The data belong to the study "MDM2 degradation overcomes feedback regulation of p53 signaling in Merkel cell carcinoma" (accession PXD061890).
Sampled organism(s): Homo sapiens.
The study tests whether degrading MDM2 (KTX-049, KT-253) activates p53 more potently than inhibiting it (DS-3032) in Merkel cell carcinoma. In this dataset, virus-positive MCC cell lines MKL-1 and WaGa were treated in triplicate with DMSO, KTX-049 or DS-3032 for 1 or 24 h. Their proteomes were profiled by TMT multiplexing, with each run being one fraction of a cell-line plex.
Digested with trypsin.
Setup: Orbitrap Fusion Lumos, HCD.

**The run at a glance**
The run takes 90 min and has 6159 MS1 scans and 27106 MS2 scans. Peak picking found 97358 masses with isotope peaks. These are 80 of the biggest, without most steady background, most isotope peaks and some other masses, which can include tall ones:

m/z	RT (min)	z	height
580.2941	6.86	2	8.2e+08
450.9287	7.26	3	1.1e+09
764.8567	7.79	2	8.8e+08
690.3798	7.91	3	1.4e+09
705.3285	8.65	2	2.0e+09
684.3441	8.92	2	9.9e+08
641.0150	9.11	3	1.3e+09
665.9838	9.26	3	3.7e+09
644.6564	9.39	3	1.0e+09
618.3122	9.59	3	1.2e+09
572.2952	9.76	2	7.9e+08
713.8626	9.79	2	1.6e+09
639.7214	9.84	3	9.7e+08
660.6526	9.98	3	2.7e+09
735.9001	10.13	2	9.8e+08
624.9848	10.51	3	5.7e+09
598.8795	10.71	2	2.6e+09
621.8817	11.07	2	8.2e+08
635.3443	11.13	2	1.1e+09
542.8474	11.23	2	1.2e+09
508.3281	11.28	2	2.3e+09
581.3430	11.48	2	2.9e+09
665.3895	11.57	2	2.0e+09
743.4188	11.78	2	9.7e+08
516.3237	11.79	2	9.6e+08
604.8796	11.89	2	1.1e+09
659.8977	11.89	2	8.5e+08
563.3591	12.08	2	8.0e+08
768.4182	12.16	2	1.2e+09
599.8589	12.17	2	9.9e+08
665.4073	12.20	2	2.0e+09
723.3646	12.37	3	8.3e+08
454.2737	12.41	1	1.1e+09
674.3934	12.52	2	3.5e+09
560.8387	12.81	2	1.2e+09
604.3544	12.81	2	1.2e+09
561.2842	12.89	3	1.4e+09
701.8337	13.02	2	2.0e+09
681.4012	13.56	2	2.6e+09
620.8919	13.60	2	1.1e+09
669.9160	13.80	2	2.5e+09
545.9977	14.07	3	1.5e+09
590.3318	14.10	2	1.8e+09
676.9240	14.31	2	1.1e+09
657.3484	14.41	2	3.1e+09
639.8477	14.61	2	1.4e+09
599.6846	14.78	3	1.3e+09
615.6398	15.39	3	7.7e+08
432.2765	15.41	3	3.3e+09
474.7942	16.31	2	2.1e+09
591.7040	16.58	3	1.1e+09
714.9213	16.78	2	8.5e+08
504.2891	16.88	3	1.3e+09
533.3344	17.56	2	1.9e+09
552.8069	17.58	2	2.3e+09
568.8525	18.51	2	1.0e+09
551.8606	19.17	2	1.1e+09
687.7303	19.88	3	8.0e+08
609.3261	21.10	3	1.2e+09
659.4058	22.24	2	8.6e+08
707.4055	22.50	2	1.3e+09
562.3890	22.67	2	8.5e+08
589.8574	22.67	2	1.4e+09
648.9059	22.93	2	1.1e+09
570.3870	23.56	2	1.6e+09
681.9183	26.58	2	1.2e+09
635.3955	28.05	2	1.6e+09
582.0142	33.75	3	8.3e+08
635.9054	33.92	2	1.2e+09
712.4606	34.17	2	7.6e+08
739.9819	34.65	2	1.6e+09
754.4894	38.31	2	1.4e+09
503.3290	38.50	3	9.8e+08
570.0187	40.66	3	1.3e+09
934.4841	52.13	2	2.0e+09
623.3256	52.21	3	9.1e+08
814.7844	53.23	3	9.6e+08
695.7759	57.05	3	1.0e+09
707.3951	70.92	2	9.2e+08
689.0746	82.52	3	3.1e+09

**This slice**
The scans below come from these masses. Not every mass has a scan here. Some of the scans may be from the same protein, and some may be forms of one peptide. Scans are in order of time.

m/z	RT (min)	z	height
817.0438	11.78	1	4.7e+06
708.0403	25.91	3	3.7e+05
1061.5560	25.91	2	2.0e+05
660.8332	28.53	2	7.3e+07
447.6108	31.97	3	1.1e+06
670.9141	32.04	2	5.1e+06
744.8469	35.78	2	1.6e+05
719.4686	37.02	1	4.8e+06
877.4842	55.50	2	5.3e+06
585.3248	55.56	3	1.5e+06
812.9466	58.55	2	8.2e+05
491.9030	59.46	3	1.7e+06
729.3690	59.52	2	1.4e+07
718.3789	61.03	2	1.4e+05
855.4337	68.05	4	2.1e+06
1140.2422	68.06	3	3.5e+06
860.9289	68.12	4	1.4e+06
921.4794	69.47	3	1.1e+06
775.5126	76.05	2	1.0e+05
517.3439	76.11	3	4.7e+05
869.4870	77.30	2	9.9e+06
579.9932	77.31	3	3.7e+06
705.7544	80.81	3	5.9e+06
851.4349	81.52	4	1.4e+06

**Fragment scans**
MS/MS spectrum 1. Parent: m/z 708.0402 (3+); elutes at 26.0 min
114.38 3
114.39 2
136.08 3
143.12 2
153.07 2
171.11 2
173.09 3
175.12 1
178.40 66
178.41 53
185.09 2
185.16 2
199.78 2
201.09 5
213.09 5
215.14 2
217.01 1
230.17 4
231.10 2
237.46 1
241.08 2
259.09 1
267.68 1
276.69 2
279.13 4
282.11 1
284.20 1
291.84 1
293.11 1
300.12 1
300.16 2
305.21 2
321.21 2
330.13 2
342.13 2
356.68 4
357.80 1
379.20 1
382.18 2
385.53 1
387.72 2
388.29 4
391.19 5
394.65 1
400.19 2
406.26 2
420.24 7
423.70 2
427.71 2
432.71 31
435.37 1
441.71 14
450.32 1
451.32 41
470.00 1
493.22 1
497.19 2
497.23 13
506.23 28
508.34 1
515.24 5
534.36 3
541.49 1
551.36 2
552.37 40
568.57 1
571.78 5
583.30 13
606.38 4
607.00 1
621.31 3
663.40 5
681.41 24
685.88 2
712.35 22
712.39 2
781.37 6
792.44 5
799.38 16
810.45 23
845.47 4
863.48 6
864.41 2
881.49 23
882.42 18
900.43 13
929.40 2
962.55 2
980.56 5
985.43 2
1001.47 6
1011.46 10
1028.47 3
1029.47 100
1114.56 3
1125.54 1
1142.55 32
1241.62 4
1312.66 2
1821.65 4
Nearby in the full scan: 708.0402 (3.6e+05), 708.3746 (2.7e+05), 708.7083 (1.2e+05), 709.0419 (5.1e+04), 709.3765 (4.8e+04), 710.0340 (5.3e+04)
Peak annotations: 451.32 y1 +K(+304.21); 552.37 y2 +T; 276.69 y2++; 681.41 y3 +E; 810.45 y4 +E; 881.49 y5 +A; 980.56 y6 +V; 420.24 b1 +(+304.21)-D; 583.30 b2 +Y; 712.35 b3 +E; 799.38 b4 +S; 900.43 b5 +T; 1029.47 b6 +E; 1142.55 b7 +I; 1241.62 b8 +V; 1312.66 b9 +A; 534.36 y2-H2O; 267.68 y2-H2O++; 663.40 y3-H2O; 792.44 y4-H2O; 863.48 y5-H2O; 962.55 y6-H2O; 781.37 b4-H2O; 882.42 b5-H2O; 1011.46 b6-H2O; 1001.47 a6; 1114.56 a7; 143.12 int. VA-CO; 171.11 int. VA; 173.09 int. AE-CO; 201.09 int. AE; 213.09 int. TE-H2O; 231.10 int. TE; 241.08 int. EE-H2O; 259.09 int. EE; 284.20 int. IVA; 293.11 int. YE; 300.16 int. VAE; 330.13 int. AEE; 136.08 imm Y; 305.21 tag ion
Call: (+304.21)-DYESTEIVAEETK(+304.21), probability 0.99

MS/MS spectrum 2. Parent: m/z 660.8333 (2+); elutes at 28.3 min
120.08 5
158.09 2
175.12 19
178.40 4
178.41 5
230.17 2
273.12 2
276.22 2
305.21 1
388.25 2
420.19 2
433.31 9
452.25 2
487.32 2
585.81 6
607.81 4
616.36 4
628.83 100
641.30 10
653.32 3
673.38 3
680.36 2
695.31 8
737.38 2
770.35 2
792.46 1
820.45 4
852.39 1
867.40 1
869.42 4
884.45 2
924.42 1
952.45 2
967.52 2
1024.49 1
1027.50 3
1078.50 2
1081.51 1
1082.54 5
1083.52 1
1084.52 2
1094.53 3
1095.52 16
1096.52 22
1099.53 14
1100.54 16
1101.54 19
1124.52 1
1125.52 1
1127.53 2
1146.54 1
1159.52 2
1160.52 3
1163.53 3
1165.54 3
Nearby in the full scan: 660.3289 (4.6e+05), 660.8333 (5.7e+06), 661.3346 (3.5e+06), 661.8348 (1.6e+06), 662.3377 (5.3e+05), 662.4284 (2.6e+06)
Peak annotations: 175.12 y1 +R; 641.30 y5; 770.35 y6 +E; 869.42 y7 +V; 452.25 b1 +(+304.21)-M(+15.99); 680.36 b3 +VE; 737.38 b4 +G; 884.45 b5 +F; 1146.54 b7 +FD; 158.09 y1-NH3; 273.12 y2-NH3; 420.19 y3-NH3; 852.39 y7-NH3; 487.32 b2-CH4SO; 616.36 b3-CH4SO; 673.38 b4-CH4SO; 820.45 b5-CH4SO; 967.52 b6-CH4SO; 1082.54 b7-CH4SO; 628.83 prec-CH4SO++; 120.08 imm F; 305.21 tag ion
Call: (+304.21)-M(+15.99)VEGFFDR, probability 0.99

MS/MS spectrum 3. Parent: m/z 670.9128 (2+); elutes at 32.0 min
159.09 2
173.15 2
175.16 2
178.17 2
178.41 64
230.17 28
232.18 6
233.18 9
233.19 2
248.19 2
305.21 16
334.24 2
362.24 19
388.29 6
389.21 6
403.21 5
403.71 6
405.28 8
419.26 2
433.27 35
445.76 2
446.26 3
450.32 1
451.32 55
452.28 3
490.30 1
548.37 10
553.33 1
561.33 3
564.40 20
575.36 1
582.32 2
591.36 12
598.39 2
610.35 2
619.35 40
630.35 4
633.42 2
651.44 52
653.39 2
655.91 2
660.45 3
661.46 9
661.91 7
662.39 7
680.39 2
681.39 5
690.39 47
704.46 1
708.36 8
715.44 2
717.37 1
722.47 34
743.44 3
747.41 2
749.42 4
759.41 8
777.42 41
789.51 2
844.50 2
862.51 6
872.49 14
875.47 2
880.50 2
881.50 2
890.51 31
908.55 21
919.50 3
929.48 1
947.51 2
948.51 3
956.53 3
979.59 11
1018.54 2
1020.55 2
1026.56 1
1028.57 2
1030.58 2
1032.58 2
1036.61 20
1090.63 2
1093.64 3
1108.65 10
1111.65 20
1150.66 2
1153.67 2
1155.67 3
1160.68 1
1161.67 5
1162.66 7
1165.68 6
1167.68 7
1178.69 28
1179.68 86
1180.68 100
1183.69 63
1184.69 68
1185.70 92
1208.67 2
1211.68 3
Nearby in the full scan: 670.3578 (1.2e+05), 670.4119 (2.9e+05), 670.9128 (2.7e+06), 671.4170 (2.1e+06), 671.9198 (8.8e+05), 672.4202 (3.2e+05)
Peak annotations: 451.32 y1 +K(+304.21); 564.40 y2 +L; 651.44 y3 +S; 722.47 y4 +A; 908.55 y5 +W; 979.59 y6 +A; 490.30 y6++; 362.24 b1 +(+304.21)-G; 433.27 b2 +A; 619.35 b3 +W; 690.39 b4 +A; 777.42 b5 +S; 890.51 b6 +L; 633.42 y3-H2O; 704.46 y4-H2O; 759.41 b5-H2O; 872.49 b6-H2O; 334.24 a1; 405.28 a2; 591.36 a3; 749.42 a5; 862.51 a6; 661.91 prec-H2O++; 662.39 prec-NH3++; 159.09 imm W; 305.21 tag ion
Call: (+304.21)-GAWASLK(+304.21), probability 0.99
Another precursor seems to contribute: (+304.21)-FTGAPLK(+304.21) (2+), giving 553.33 b2; 610.35 b3; 661.46 y3; 681.39 b4; 789.51 y5

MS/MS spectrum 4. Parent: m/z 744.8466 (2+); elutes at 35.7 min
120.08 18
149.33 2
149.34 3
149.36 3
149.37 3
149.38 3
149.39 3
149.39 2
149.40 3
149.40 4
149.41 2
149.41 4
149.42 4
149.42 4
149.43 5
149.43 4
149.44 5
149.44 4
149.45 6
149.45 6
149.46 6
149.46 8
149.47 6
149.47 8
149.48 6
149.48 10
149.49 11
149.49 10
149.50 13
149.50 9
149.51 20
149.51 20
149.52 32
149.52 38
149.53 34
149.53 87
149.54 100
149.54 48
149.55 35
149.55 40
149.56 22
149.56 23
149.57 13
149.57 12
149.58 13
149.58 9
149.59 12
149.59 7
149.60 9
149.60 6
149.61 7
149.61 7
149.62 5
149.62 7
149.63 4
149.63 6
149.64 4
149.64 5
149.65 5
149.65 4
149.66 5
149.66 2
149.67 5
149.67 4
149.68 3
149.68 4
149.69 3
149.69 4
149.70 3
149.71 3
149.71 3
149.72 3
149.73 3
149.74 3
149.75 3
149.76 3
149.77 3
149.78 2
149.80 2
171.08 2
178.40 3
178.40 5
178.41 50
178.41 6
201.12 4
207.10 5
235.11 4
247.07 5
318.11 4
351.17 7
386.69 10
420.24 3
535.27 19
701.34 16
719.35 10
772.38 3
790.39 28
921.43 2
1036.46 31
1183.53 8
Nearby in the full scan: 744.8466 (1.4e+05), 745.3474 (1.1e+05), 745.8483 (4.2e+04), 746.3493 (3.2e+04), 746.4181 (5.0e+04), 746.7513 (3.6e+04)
Peak annotations: 207.10 y2 +TS; 420.24 b1 +(+304.21)-D; 535.27 b2 +D; 719.35 b4 +PS; 790.39 b5 +A; 921.43 b6 +M; 1036.46 b7 +D; 1183.53 b8 +F; 701.34 b4-H2O; 772.38 b5-H2O; 120.08 imm F
Call: (+304.21)-DDPSAMDFVTS, probability 0.90

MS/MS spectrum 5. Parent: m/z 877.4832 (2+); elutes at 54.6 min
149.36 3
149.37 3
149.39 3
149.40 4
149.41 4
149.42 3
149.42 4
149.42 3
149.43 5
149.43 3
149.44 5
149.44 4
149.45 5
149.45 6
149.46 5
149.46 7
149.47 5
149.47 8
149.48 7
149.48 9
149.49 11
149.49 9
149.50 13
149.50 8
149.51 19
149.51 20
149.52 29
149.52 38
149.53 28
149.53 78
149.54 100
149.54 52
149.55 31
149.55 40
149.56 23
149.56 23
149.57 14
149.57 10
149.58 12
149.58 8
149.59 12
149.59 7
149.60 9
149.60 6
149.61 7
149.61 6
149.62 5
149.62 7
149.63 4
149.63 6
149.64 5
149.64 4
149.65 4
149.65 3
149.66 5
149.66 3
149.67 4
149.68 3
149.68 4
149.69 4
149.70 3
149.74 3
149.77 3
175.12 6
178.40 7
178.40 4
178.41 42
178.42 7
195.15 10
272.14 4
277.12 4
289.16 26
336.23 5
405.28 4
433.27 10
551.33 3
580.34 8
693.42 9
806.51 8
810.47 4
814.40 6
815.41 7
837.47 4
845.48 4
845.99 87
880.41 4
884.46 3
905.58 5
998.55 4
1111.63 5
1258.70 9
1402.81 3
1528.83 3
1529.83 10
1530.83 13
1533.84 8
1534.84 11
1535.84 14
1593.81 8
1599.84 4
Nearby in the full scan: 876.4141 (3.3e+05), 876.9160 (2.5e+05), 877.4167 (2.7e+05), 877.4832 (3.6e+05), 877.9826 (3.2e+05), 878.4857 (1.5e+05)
Peak annotations: 175.12 y1 +R; 289.16 y2 +N; 433.27 b1 +(+304.21)-Q; 580.34 b2 +F; 693.42 b3 +I; 806.51 b4 +L; 905.58 b5 +V; 272.14 y2-NH3; 884.46 y8-CH4SO; 405.28 a1; 845.48 prec-CH4SO++
Call: (+304.21)-QFILVM(+15.99)NALDNR, probability 0.90

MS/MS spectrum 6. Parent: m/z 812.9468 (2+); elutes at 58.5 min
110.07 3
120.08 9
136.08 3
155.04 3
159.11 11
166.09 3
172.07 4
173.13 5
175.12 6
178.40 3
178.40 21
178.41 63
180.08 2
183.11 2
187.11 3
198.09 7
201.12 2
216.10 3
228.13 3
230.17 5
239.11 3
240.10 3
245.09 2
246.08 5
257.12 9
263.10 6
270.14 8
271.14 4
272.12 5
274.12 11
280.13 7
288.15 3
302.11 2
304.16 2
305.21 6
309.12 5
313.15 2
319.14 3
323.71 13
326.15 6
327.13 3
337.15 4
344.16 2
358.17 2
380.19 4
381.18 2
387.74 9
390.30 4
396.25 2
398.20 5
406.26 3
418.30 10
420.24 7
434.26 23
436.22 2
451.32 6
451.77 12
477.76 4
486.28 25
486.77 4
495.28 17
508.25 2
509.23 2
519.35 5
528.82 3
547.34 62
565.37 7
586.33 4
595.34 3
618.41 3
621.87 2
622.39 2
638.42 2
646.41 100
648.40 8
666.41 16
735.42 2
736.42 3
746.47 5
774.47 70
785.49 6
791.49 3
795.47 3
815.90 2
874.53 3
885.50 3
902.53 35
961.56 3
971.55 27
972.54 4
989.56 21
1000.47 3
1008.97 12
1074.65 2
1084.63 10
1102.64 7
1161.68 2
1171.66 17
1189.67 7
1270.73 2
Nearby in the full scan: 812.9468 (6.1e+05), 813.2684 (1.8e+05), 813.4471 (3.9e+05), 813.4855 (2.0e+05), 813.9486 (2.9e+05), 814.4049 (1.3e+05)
Peak annotations: 166.09 y1 +F; 280.13 y2 +N; 337.15 y3 +G; 436.22 y4 +V; 434.26 b1 +(+304.21)-E; 547.34 b2 +I; 646.41 b3 +V; 774.47 b4 +Q; 902.53 b5 +Q; 989.56 b6 +S; 1102.64 b7 +L; 1189.67 b8 +S; 263.10 y2-NH3; 319.14 y3-H2O; 885.50 b5-NH3; 971.55 b6-H2O; 972.54 b6-NH3; 1084.63 b7-H2O; 1171.66 b8-H2O; 1270.73 b9-H2O; 406.26 a1; 519.35 a2; 618.41 a3; 746.47 a4; 874.53 a5; 961.56 a6; 1074.65 a7; 1161.68 a8; 159.11 int. SV-CO; 172.07 int. GN; 173.13 int. SL-CO; 183.11 int. SL-H2O; 187.11 int. SV; 198.09 int. QS-H2O; 201.12 int. SL; 216.10 int. QS; 228.13 int. VQ; 257.12 int. QQ; 270.14 int. SLS-H2O; 271.14 int. VGN; 288.15 int. SLS; 326.15 int. QQS-H2O; 344.16 int. QQS; 358.17 int. SVGN; 120.08 imm F; 305.21 tag ion
Call: (+304.21)-EIVQQSLSVGNF, probability 0.99

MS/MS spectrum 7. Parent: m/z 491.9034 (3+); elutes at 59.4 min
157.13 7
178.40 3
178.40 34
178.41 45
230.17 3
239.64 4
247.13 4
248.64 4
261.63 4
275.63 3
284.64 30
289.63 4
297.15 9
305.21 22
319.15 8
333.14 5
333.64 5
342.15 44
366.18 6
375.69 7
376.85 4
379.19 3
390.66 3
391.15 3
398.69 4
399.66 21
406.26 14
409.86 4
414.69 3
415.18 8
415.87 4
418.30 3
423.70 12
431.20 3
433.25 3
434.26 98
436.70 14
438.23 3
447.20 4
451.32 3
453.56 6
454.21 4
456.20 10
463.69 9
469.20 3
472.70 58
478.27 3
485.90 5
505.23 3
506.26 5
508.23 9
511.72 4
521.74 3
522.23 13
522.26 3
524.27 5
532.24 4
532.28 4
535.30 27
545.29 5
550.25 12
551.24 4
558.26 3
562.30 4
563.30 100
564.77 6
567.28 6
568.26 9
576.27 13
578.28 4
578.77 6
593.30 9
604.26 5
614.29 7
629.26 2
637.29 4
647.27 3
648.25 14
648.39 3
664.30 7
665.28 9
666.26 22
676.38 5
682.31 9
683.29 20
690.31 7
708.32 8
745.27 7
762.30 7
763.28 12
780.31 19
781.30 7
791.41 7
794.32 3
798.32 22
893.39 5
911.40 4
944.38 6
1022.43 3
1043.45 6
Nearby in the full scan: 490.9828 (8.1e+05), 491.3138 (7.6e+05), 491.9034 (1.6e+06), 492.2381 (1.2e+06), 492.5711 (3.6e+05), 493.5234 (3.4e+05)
Peak annotations: 247.13 y2 +LD; 683.29 y6; 798.32 y7 +D; 911.40 y8 +L; 434.26 b1 +(+304.21)-E; 563.30 b2 +E; 676.38 b3 +L; 791.41 b4 +D; 944.38 b5 +D(+37.95); 1043.45 b6 +V; 665.28 y6-H2O; 780.31 y7-H2O; 893.39 y8-H2O; 1022.43 y9-H2O; 545.29 b2-H2O; 406.26 a1; 535.30 a2; 648.39 a3; 485.90 prec-H2O+++; 305.21 tag ion
Call: (+304.21)-EELDDVIALD plus a calcium ion in place of two protons (+37.947 Da), site not determined, probability 0.90

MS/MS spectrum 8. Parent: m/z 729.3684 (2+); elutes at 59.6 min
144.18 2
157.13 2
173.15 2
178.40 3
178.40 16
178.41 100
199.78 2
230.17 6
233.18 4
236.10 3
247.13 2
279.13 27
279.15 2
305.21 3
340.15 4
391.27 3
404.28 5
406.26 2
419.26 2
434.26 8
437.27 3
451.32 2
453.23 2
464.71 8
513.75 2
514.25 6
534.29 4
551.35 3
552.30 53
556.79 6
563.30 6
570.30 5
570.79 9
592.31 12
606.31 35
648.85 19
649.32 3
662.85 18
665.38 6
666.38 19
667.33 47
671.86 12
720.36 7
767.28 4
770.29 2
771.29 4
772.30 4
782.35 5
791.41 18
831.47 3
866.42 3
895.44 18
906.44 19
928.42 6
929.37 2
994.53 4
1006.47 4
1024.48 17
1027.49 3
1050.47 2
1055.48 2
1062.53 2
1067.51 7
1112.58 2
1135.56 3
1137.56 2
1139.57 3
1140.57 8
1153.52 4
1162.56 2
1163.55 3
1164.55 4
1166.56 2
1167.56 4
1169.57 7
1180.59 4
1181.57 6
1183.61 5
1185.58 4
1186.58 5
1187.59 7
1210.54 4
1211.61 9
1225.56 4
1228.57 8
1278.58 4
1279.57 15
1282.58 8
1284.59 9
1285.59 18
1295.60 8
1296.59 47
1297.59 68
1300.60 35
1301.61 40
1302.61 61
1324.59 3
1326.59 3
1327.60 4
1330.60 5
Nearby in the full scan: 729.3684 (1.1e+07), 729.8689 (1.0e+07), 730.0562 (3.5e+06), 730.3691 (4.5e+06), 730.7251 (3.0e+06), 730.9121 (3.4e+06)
Compared with scan 7, this peptide measures about 15.97 Da lighter. Shared peaks include scan 7's b1, b2, b4 and y2. Shifted by that mass: scan 7's b5 to 928.42, b6 to 1027.49, y6 to 667.33, y7 to 782.35, y8 to 895.44.
Peak annotations: 247.13 y2 +LD; 667.33 y6; 782.35 y7 +D; 895.44 y8 +L; 1024.48 y9 +E; 434.26 b1 +(+304.21)-E; 563.30 b2 +E; 791.41 b4 +LD; 928.42 b5 +D(+21.98); 1027.49 b6 +V; 1140.57 b7 +I; 1211.61 b8 +A; 649.32 y6-H2O; 1006.47 y9-H2O; 406.26 a1; 1112.58 a7; 1183.61 a8; 720.36 prec-H2O++; 305.21 tag ion
Call: (+304.21)-EELDDVIALD plus a sodium ion in place of a proton (+21.982 Da), site not determined, probability 0.90

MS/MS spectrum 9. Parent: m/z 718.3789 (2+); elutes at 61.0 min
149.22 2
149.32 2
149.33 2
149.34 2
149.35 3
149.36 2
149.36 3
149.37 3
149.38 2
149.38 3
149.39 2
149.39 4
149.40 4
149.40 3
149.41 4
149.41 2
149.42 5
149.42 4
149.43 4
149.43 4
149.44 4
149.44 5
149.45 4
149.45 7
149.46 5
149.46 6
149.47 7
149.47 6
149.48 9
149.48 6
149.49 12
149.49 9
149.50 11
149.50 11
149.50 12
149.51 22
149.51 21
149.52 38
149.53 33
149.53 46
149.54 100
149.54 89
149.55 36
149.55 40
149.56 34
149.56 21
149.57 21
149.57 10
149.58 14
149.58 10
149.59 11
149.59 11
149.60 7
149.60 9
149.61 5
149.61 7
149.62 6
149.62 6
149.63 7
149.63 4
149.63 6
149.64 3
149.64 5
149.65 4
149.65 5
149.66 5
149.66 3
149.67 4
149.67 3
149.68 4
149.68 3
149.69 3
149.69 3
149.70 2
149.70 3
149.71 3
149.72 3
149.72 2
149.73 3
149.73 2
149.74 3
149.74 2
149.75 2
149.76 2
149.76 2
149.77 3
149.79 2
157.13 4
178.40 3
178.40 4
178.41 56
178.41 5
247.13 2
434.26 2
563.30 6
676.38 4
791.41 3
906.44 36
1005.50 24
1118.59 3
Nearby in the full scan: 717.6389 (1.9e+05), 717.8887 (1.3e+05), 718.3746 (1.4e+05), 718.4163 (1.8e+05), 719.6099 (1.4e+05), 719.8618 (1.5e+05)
Relative to scan 8, this peptide measures about 21.98 Da lighter. Shared peaks include scan 8's b1, b2, b4 and y2. Shifted by that mass: scan 8's b5 to 906.44, b6 to 1005.50, b7 to 1118.59.
Peak annotations: 247.13 y2 +LD; 434.26 b1 +(+304.21)-E; 563.30 b2 +E; 676.38 b3 +L; 791.41 b4 +D; 906.44 b5 +D; 1005.50 b6 +V; 1118.59 b7 +I
Call: (+304.21)-EELDDVIALD, probability 0.90

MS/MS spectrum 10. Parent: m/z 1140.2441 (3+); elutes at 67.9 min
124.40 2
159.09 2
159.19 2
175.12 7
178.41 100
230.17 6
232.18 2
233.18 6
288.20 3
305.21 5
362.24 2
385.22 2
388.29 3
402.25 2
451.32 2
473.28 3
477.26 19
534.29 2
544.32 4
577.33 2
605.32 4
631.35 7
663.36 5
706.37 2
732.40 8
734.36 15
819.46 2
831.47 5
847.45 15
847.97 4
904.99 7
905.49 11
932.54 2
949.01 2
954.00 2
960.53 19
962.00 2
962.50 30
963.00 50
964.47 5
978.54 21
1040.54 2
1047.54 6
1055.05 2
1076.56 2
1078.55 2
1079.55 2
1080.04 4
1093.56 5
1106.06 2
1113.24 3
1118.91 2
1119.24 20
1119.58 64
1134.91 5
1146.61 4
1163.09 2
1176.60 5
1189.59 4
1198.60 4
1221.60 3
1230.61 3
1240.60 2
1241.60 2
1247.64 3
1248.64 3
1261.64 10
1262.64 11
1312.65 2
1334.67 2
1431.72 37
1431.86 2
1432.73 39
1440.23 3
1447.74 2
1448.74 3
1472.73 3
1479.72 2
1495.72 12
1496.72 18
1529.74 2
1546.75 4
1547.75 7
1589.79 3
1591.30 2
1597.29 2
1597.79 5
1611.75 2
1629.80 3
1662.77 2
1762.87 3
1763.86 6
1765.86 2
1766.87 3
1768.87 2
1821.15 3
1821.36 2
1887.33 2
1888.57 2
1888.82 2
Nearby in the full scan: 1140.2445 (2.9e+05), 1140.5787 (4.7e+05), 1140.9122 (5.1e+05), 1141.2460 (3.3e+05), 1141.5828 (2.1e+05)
Peak annotations: 175.12 y1 +R; 288.20 y2 +L; 402.25 y3 +N; 473.28 y4 +A; 544.32 y5 +A; 631.35 y6 +S; 732.40 y7 +T; 831.47 y8 +V; 978.54 y9 +F; 1093.56 y10 +D; 1240.60 y11 +M(+15.99); 1495.72 y14 +PSA; 1079.55 y17++ +K(+304.21)DD; 362.24 b1 +(+304.21)-G; 477.26 b2 +D; 534.29 b3 +G; 605.32 b4 +A; 734.36 b5 +E; 847.45 b6 +L; 960.53 b7 +I; 1146.61 b8 +W; 1261.64 b9 +D; 904.99 b11++ +K(+304.21)D; 962.50 b12++ +D; 385.22 y3-NH3; 1176.60 y11-CH4SO; 1247.64 y12-CH4SO; 1431.72 y14-CH4SO; 1546.75 y15-CH4SO; 1047.54 y17-CH4SO++; 1334.67 y21-NH3++; 577.33 a4; 706.37 a5; 819.46 a6; 932.54 a7; 1118.91 prec-CH4SO+++; 663.36 int. DK(+304.21)D; 159.09 imm W; 305.21 tag ion; 905.49 b11++ 13C; 963.00 b12++ 13C; 1080.04 y17++ 13C; 1241.60 y11 13C; 1248.64 y12-CH4SO 13C; 1262.64 b9 13C; 1432.73 y14-CH4SO 13C; 1496.72 y14 13C; 1547.75 y15-CH4SO 13C
Call: (+304.21)-GDGAELIWDK(+304.21)DDPSAM(+15.99)DFVTSAANLR, probability 0.99

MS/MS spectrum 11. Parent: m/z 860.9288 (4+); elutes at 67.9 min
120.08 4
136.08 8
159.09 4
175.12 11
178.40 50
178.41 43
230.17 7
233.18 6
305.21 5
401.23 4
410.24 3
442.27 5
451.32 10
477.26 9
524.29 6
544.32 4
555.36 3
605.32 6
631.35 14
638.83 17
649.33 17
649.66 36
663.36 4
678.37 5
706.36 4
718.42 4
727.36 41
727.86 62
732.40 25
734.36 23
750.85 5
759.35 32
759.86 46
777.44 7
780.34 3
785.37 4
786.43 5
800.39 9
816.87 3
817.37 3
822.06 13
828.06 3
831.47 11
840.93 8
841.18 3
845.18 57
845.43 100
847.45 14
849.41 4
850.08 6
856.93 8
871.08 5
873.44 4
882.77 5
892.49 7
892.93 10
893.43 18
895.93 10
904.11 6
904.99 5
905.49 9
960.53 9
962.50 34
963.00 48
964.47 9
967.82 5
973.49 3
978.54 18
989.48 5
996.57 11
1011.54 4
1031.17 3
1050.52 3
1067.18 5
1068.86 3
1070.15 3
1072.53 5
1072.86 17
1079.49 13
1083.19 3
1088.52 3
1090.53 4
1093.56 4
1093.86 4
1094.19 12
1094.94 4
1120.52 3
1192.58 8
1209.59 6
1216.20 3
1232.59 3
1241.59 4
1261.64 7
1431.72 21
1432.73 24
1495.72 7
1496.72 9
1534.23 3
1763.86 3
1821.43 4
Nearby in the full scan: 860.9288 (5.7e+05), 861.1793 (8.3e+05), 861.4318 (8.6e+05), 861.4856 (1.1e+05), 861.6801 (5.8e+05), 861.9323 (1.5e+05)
Compared with scan 10, this peptide measures about 21.98 Da heavier. Shared peaks include scan 10's y1, y5, y6, y7, y8, y9, y10 and y14. Shifted by that mass, divided by the ion's charge: scan 10's b12++ to 973.49, y17++ to 1090.53.
Peak annotations: 175.12 y1 +R; 544.32 y5; 631.35 y6 +S; 732.40 y7 +T; 831.47 y8 +V; 978.54 y9 +F; 1093.56 y10 +D; 1495.72 y14; 816.87 y15++ +D(+21.98); 1090.53 y17++ +K(+304.21)D; 727.36 y17+++; 477.26 b2 +(+304.21)-GD; 605.32 b4 +GA; 734.36 b5 +E; 847.45 b6 +L; 960.53 b7 +I; 1261.64 b9 +WD; 904.99 b11++ +K(+304.21)D; 973.49 b12++ +D(+21.98); 1431.72 y14-CH4SO; 120.08 imm F; 159.09 imm W; 305.21 tag ion; 817.37 y15++ 13C; 905.49 b11++ 13C; 1432.73 y14-CH4SO 13C; 1496.72 y14 13C
Call: (+304.21)-GDGAELIWDK(+304.21)DDPSAM(+15.99)DFVTSAANLR with a sodium ion in place of a proton (+21.982 Da) (unlocalised), probability 0.90

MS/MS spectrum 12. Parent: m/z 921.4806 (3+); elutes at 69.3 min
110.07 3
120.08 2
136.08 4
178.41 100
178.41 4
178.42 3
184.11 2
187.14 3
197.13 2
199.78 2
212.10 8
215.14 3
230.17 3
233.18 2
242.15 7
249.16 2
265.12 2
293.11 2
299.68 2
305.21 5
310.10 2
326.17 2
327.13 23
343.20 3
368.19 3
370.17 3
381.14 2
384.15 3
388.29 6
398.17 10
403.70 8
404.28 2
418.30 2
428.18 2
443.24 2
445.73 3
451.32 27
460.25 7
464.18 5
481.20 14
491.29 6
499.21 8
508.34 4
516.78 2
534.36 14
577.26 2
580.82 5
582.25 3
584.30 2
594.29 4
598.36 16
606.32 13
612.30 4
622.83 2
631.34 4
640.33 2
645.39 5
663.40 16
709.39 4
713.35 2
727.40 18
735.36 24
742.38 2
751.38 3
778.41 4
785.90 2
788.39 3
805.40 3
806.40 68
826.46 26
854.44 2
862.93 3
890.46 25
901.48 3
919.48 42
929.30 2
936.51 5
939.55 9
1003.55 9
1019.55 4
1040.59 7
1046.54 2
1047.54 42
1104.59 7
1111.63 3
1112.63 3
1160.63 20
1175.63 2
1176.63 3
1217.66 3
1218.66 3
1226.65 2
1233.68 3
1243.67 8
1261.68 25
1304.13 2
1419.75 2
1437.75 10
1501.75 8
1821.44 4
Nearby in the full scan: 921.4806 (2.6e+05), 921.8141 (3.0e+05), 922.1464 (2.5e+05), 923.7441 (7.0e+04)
Peak annotations: 451.32 y1 +K(+304.21); 598.36 y2 +M(+15.99); 299.68 y2++; 727.40 y3 +E; 890.46 y4 +Y; 445.73 y4++; 1003.55 y5 +L; 1104.59 y6 +T; 1175.63 y7 +A; 1501.75 y10 +PND; 751.38 y10++; 491.29 b1 +(+304.21)-W; 606.32 b2 +D; 735.36 b3 +E; 806.40 b4 +A; 919.48 b5 +L; 1047.54 b6 +Q; 1160.63 b7 +L; 1261.68 b8 +T; 534.36 y2-CH4SO; 663.40 y3-CH4SO; 709.39 y3-H2O; 826.46 y4-CH4SO; 939.55 y5-CH4SO; 1040.59 y6-CH4SO; 1111.63 y7-CH4SO; 1226.65 y8-CH4SO; 1437.75 y10-CH4SO; 742.38 y10-H2O++; 788.39 b4-H2O; 901.48 b5-H2O; 1243.67 b8-H2O; 778.41 a4; 1019.55 a6; 1233.68 a8; 184.11 int. PN-CO; 187.14 int. LT-CO; 197.13 int. LT-H2O; 212.10 int. PN; 215.14 int. LT; 242.15 int. LQ; 265.12 int. YE-CO; 293.11 int. YE; 327.13 int. PND; 343.20 int. QLT; 398.17 int. PNDA; 428.18 int. TPND; 499.21 int. PNDAT; 612.30 int. PNDATL; 136.08 imm Y; 305.21 tag ion; 1112.63 y7-CH4SO 13C
Call: (+304.21)-WDEALQLTPNDATLYEM(+15.99)K(+304.21), probability 0.99

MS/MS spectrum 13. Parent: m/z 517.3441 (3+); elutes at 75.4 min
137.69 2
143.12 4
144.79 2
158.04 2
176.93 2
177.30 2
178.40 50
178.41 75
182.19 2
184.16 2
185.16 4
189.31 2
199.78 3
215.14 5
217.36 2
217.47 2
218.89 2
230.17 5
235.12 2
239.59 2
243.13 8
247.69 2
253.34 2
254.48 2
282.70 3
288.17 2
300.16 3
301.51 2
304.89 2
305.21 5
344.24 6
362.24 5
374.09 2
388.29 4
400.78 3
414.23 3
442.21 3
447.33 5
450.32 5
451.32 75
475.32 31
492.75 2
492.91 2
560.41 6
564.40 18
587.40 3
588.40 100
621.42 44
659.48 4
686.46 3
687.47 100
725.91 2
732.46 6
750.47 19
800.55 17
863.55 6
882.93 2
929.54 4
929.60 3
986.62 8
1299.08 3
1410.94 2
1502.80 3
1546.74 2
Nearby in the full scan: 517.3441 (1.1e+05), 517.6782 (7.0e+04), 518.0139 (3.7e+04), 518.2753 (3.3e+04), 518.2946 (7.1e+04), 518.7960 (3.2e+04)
Peak annotations: 451.32 y1 +K(+304.21); 564.40 y2 +L; 282.70 y2++; 621.42 y3 +G; 750.47 y4 +E; 863.55 y5 +L; 362.24 b1 +(+304.21)-G; 475.32 b2 +L; 588.40 b3 +I; 687.47 b4 +V; 800.55 b5 +L; 929.60 b6 +E; 986.62 b7 +G; 732.46 y4-H2O; 447.33 a2; 560.41 a3; 659.48 a4; 215.14 int. LE-CO; 243.13 int. LE; 300.16 int. LEG; 305.21 tag ion
Call: (+304.21)-GLIVLEGLK(+304.21), probability 0.99

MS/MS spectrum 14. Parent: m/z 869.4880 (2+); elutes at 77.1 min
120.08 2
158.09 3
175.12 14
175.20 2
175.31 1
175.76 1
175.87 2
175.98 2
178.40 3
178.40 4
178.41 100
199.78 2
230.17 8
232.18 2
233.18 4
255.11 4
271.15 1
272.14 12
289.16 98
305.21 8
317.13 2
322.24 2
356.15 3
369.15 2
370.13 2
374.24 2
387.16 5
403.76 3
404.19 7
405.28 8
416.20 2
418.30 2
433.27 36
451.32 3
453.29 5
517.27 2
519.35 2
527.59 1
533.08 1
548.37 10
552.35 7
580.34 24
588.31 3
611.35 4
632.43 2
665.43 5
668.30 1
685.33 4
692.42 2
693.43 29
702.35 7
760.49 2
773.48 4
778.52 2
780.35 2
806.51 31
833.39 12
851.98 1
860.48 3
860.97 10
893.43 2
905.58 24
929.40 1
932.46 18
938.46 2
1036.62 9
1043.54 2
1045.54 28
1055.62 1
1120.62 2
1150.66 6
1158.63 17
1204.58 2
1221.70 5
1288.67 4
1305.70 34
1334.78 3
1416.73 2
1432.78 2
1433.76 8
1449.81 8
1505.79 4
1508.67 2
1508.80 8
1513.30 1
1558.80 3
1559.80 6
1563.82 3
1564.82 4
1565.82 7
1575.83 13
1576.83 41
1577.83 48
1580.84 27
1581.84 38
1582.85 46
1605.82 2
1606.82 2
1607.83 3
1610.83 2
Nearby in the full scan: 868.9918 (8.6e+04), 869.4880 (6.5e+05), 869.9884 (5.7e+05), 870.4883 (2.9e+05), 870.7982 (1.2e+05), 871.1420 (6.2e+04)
Relative to scan 5, this peptide measures about 15.99 Da lighter. The peaks in common include scan 5's b1, b2, b3, b4, b5, y1 and y2.
Peak annotations: 175.12 y1 +R; 289.16 y2 +N; 404.19 y3 +D; 517.27 y4 +L; 588.31 y5 +A; 702.35 y6 +N; 833.39 y7 +M; 932.46 y8 +V; 1045.54 y9 +L; 1158.63 y10 +I; 1305.70 y11 +F; 433.27 b1 +(+304.21)-Q; 580.34 b2 +F; 693.43 b3 +I; 806.51 b4 +L; 905.58 b5 +V; 1036.62 b6 +M; 1150.66 b7 +N; 1221.70 b8 +A; 1334.78 b9 +L; 1449.81 b10 +D; 158.09 y1-NH3; 271.15 y2-H2O; 272.14 y2-NH3; 387.16 y3-NH3; 685.33 y6-NH3; 1288.67 y11-NH3; 1432.78 b10-NH3; 405.28 a1; 552.35 a2; 665.43 a3; 778.52 a4; 860.48 prec-H2O++; 860.97 prec-NH3++; 317.13 int. MNA; 374.24 int. FIL; 416.20 int. VMNA; 120.08 imm F; 305.21 tag ion
Call: (+304.21)-QFILVMNALDNR, probability 0.99

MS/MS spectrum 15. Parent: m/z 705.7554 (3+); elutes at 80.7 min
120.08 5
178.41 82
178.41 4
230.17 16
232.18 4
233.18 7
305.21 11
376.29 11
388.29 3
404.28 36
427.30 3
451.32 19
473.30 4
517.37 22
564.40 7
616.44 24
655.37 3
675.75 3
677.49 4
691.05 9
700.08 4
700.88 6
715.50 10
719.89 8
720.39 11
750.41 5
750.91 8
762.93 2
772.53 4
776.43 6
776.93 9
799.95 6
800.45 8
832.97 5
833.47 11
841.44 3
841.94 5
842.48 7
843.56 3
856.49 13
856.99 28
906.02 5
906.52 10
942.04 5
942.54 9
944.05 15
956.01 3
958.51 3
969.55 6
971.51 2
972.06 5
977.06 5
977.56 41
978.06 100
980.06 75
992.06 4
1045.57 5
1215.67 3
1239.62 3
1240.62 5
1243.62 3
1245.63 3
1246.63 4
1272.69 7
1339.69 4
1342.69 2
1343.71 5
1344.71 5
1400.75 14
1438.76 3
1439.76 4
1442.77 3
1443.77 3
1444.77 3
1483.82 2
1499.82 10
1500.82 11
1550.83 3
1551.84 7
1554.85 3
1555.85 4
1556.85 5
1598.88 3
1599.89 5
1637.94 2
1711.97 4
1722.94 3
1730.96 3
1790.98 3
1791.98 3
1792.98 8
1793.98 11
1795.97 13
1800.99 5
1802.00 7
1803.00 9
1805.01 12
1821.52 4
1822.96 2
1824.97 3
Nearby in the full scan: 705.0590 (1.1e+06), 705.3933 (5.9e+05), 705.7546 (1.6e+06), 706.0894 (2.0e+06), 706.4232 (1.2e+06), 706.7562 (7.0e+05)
Peak annotations: 451.32 y1 +K(+304.21); 564.40 y2 +L; 677.49 y3 +L; 1045.57 y6 +GC(+57.02)E(+21.98); 1215.67 y8 +GI; 1272.69 y9 +G; 1400.75 y11 +GA; 700.88 y11++; 1499.82 y12 +V; 750.41 y12++; 1598.88 y13 +V; 799.95 y13++; 1711.97 y14 +L; 856.49 y14++; 404.28 b1 +(+304.21)-V; 517.37 b2 +L; 616.44 b3 +V; 715.50 b4 +V; 772.53 b5 +G; 843.56 b6 +A; 1438.76 b12; 1551.84 b13 +L; 971.51 y5-NH3; 376.29 a1; 700.08 prec-NH3+++; 305.21 tag ion; 750.91 y12++ 13C; 800.45 y13++ 13C; 1439.76 b12 13C; 1500.82 y12 13C; 1599.89 y13 13C
Call: (+304.21)-VLVVGAGGIGC(+57.02)ELLK(+304.21) and a sodium ion in place of a proton (+21.982 Da), position not fixed by the fragments, probability 0.90

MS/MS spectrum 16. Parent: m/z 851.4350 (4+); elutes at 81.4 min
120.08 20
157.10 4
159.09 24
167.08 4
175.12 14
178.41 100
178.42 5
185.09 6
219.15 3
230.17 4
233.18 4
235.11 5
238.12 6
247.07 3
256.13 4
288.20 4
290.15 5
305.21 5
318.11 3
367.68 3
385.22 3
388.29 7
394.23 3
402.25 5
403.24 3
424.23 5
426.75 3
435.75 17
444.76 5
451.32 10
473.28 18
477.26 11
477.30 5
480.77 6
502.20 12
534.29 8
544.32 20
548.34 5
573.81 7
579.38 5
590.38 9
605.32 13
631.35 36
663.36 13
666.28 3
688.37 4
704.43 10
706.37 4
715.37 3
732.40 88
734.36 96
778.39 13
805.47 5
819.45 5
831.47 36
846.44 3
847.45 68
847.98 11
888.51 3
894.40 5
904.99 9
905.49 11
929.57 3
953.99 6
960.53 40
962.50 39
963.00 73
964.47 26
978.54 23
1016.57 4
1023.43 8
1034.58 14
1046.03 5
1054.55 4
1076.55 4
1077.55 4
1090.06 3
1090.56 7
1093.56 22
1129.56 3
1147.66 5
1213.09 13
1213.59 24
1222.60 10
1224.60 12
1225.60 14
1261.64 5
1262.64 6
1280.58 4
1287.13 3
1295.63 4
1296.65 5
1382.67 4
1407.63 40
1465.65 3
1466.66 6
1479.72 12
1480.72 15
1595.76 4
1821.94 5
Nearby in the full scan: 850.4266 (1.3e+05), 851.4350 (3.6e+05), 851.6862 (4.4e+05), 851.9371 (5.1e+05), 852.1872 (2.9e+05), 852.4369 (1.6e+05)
Relative to scan 10, this peptide measures about 16.00 Da lighter. Shared peaks include that scan's y3, y4, y5, y6, y7, y8, y9 and y10. Moved by the same mass: that scan's y11 to 1224.60, y14 to 1479.72.
Peak annotations: 175.12 y1 +R; 288.20 y2 +L; 402.25 y3 +N; 473.28 y4 +A; 544.32 y5 +A; 631.35 y6 +S; 732.40 y7 +T; 831.47 y8 +V; 978.54 y9 +F; 1093.56 y10 +D; 1224.60 y11 +M; 1295.63 y12 +A; 1382.67 y13 +S; 1479.72 y14 +P; 477.26 b2 +(+304.21)-GD; 534.29 b3 +G; 605.32 b4 +A; 734.36 b5 +E; 847.45 b6 +L; 960.53 b7 +I; 1261.64 b9 +WD; 904.99 b11++ +K(+304.21)D; 962.50 b12++ +D; 1054.55 b14++ +PS; 1090.06 b15++ +A; 1213.09 b17++ +MD; 385.22 y3-NH3; 715.37 y7-NH3; 480.77 y9-H2O++; 1213.59 y19-NH3++; 953.99 b12-NH3++; 1046.03 b14-NH3++; 706.37 a5; 819.45 a6; 157.10 int. PS-CO; 167.08 int. PS-H2O; 185.09 int. PS; 238.12 int. PSA-H2O; 247.07 int. MD; 256.13 int. PSA; 318.11 int. AMD; 502.20 int. PSAMD; 548.34 int. DK(+304.21); 663.36 int. DK(+304.21)D; 778.39 int. DK(+304.21)DD; 120.08 imm F; 159.09 imm W; 305.21 tag ion; 905.49 b11++ 13C; 963.00 b12++ 13C; 1090.56 b15++ 13C; 1225.60 y11 13C; 1262.64 b9 13C; 1296.65 y12 13C; 1480.72 y14 13C
Call: (+304.21)-GDGAELIWDK(+304.21)DDPSAMDFVTSAANLR, probability 0.99

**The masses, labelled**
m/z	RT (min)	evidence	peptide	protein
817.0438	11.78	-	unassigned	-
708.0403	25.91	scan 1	(+304.21)-DYESTEIVAEETK(+304.21)	AKAP5
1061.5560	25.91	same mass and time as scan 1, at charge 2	(+304.21)-DYESTEIVAEETK(+304.21)	AKAP5
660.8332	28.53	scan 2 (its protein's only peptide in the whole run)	(+304.21)-M(+15.99)VEGFFDR	GLUD1 (or a close relative) (rests on one peptide)
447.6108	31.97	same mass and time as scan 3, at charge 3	(+304.21)-GAWASLK(+304.21)	AKAP5
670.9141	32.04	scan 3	(+304.21)-GAWASLK(+304.21)	AKAP5
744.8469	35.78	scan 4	(+304.21)-DDPSAMDFVTS	UBA2
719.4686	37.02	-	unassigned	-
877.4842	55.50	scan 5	(+304.21)-QFILVM(+15.99)NALDNR	UBA2
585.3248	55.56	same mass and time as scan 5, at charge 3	(+304.21)-QFILVM(+15.99)NALDNR	UBA2
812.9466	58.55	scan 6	(+304.21)-EIVQQSLSVGNF	BEND3
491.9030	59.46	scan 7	(+304.21)-EELDDVIALD with a calcium ion in place of two protons (+37.947 Da); the site is not settled	UBA2
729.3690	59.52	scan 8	(+304.21)-EELDDVIALD with a sodium ion in place of a proton (+21.982 Da) (unlocalised)	UBA2
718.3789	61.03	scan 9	(+304.21)-EELDDVIALD	UBA2
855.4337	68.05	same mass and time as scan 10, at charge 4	(+304.21)-GDGAELIWDK(+304.21)DDPSAM(+15.99)DFVTSAANLR	UBA2
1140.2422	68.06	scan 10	(+304.21)-GDGAELIWDK(+304.21)DDPSAM(+15.99)DFVTSAANLR	UBA2
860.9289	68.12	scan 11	(+304.21)-GDGAELIWDK(+304.21)DDPSAM(+15.99)DFVTSAANLR, carrying a sodium ion in place of a proton (+21.982 Da) at an undetermined site	UBA2
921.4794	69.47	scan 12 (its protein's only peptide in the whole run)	(+304.21)-WDEALQLTPNDATLYEM(+15.99)K(+304.21)	TTC33 (rests on one peptide)
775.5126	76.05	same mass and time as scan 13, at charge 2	(+304.21)-GLIVLEGLK(+304.21)	UBA2
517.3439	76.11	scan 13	(+304.21)-GLIVLEGLK(+304.21)	UBA2
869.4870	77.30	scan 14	(+304.21)-QFILVMNALDNR	UBA2
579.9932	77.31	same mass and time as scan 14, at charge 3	(+304.21)-QFILVMNALDNR	UBA2
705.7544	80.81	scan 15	(+304.21)-VLVVGAGGIGC(+57.02)ELLK(+304.21), carrying a sodium ion in place of a proton (+21.982 Da) at an undetermined site	UBA2
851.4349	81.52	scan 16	(+304.21)-GDGAELIWDK(+304.21)DDPSAMDFVTSAANLR	UBA2

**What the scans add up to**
- Scans 1 and 3: 2 peptides of A-kinase anchor protein 5 (AKAP5, P24588). These scans cover residues 77-83 and 293-305 of its 427 residues.
- Scans 4, 5, 7, 8, 9, 10, 11, 13, 14, 15 and 16: 6 peptides of SUMO-activating enzyme subunit 2 (UBA2, Q9UBT2). These scans cover residues 20-34, 108-119, 337-362, 396-404 and 631-640 of its 640 residues.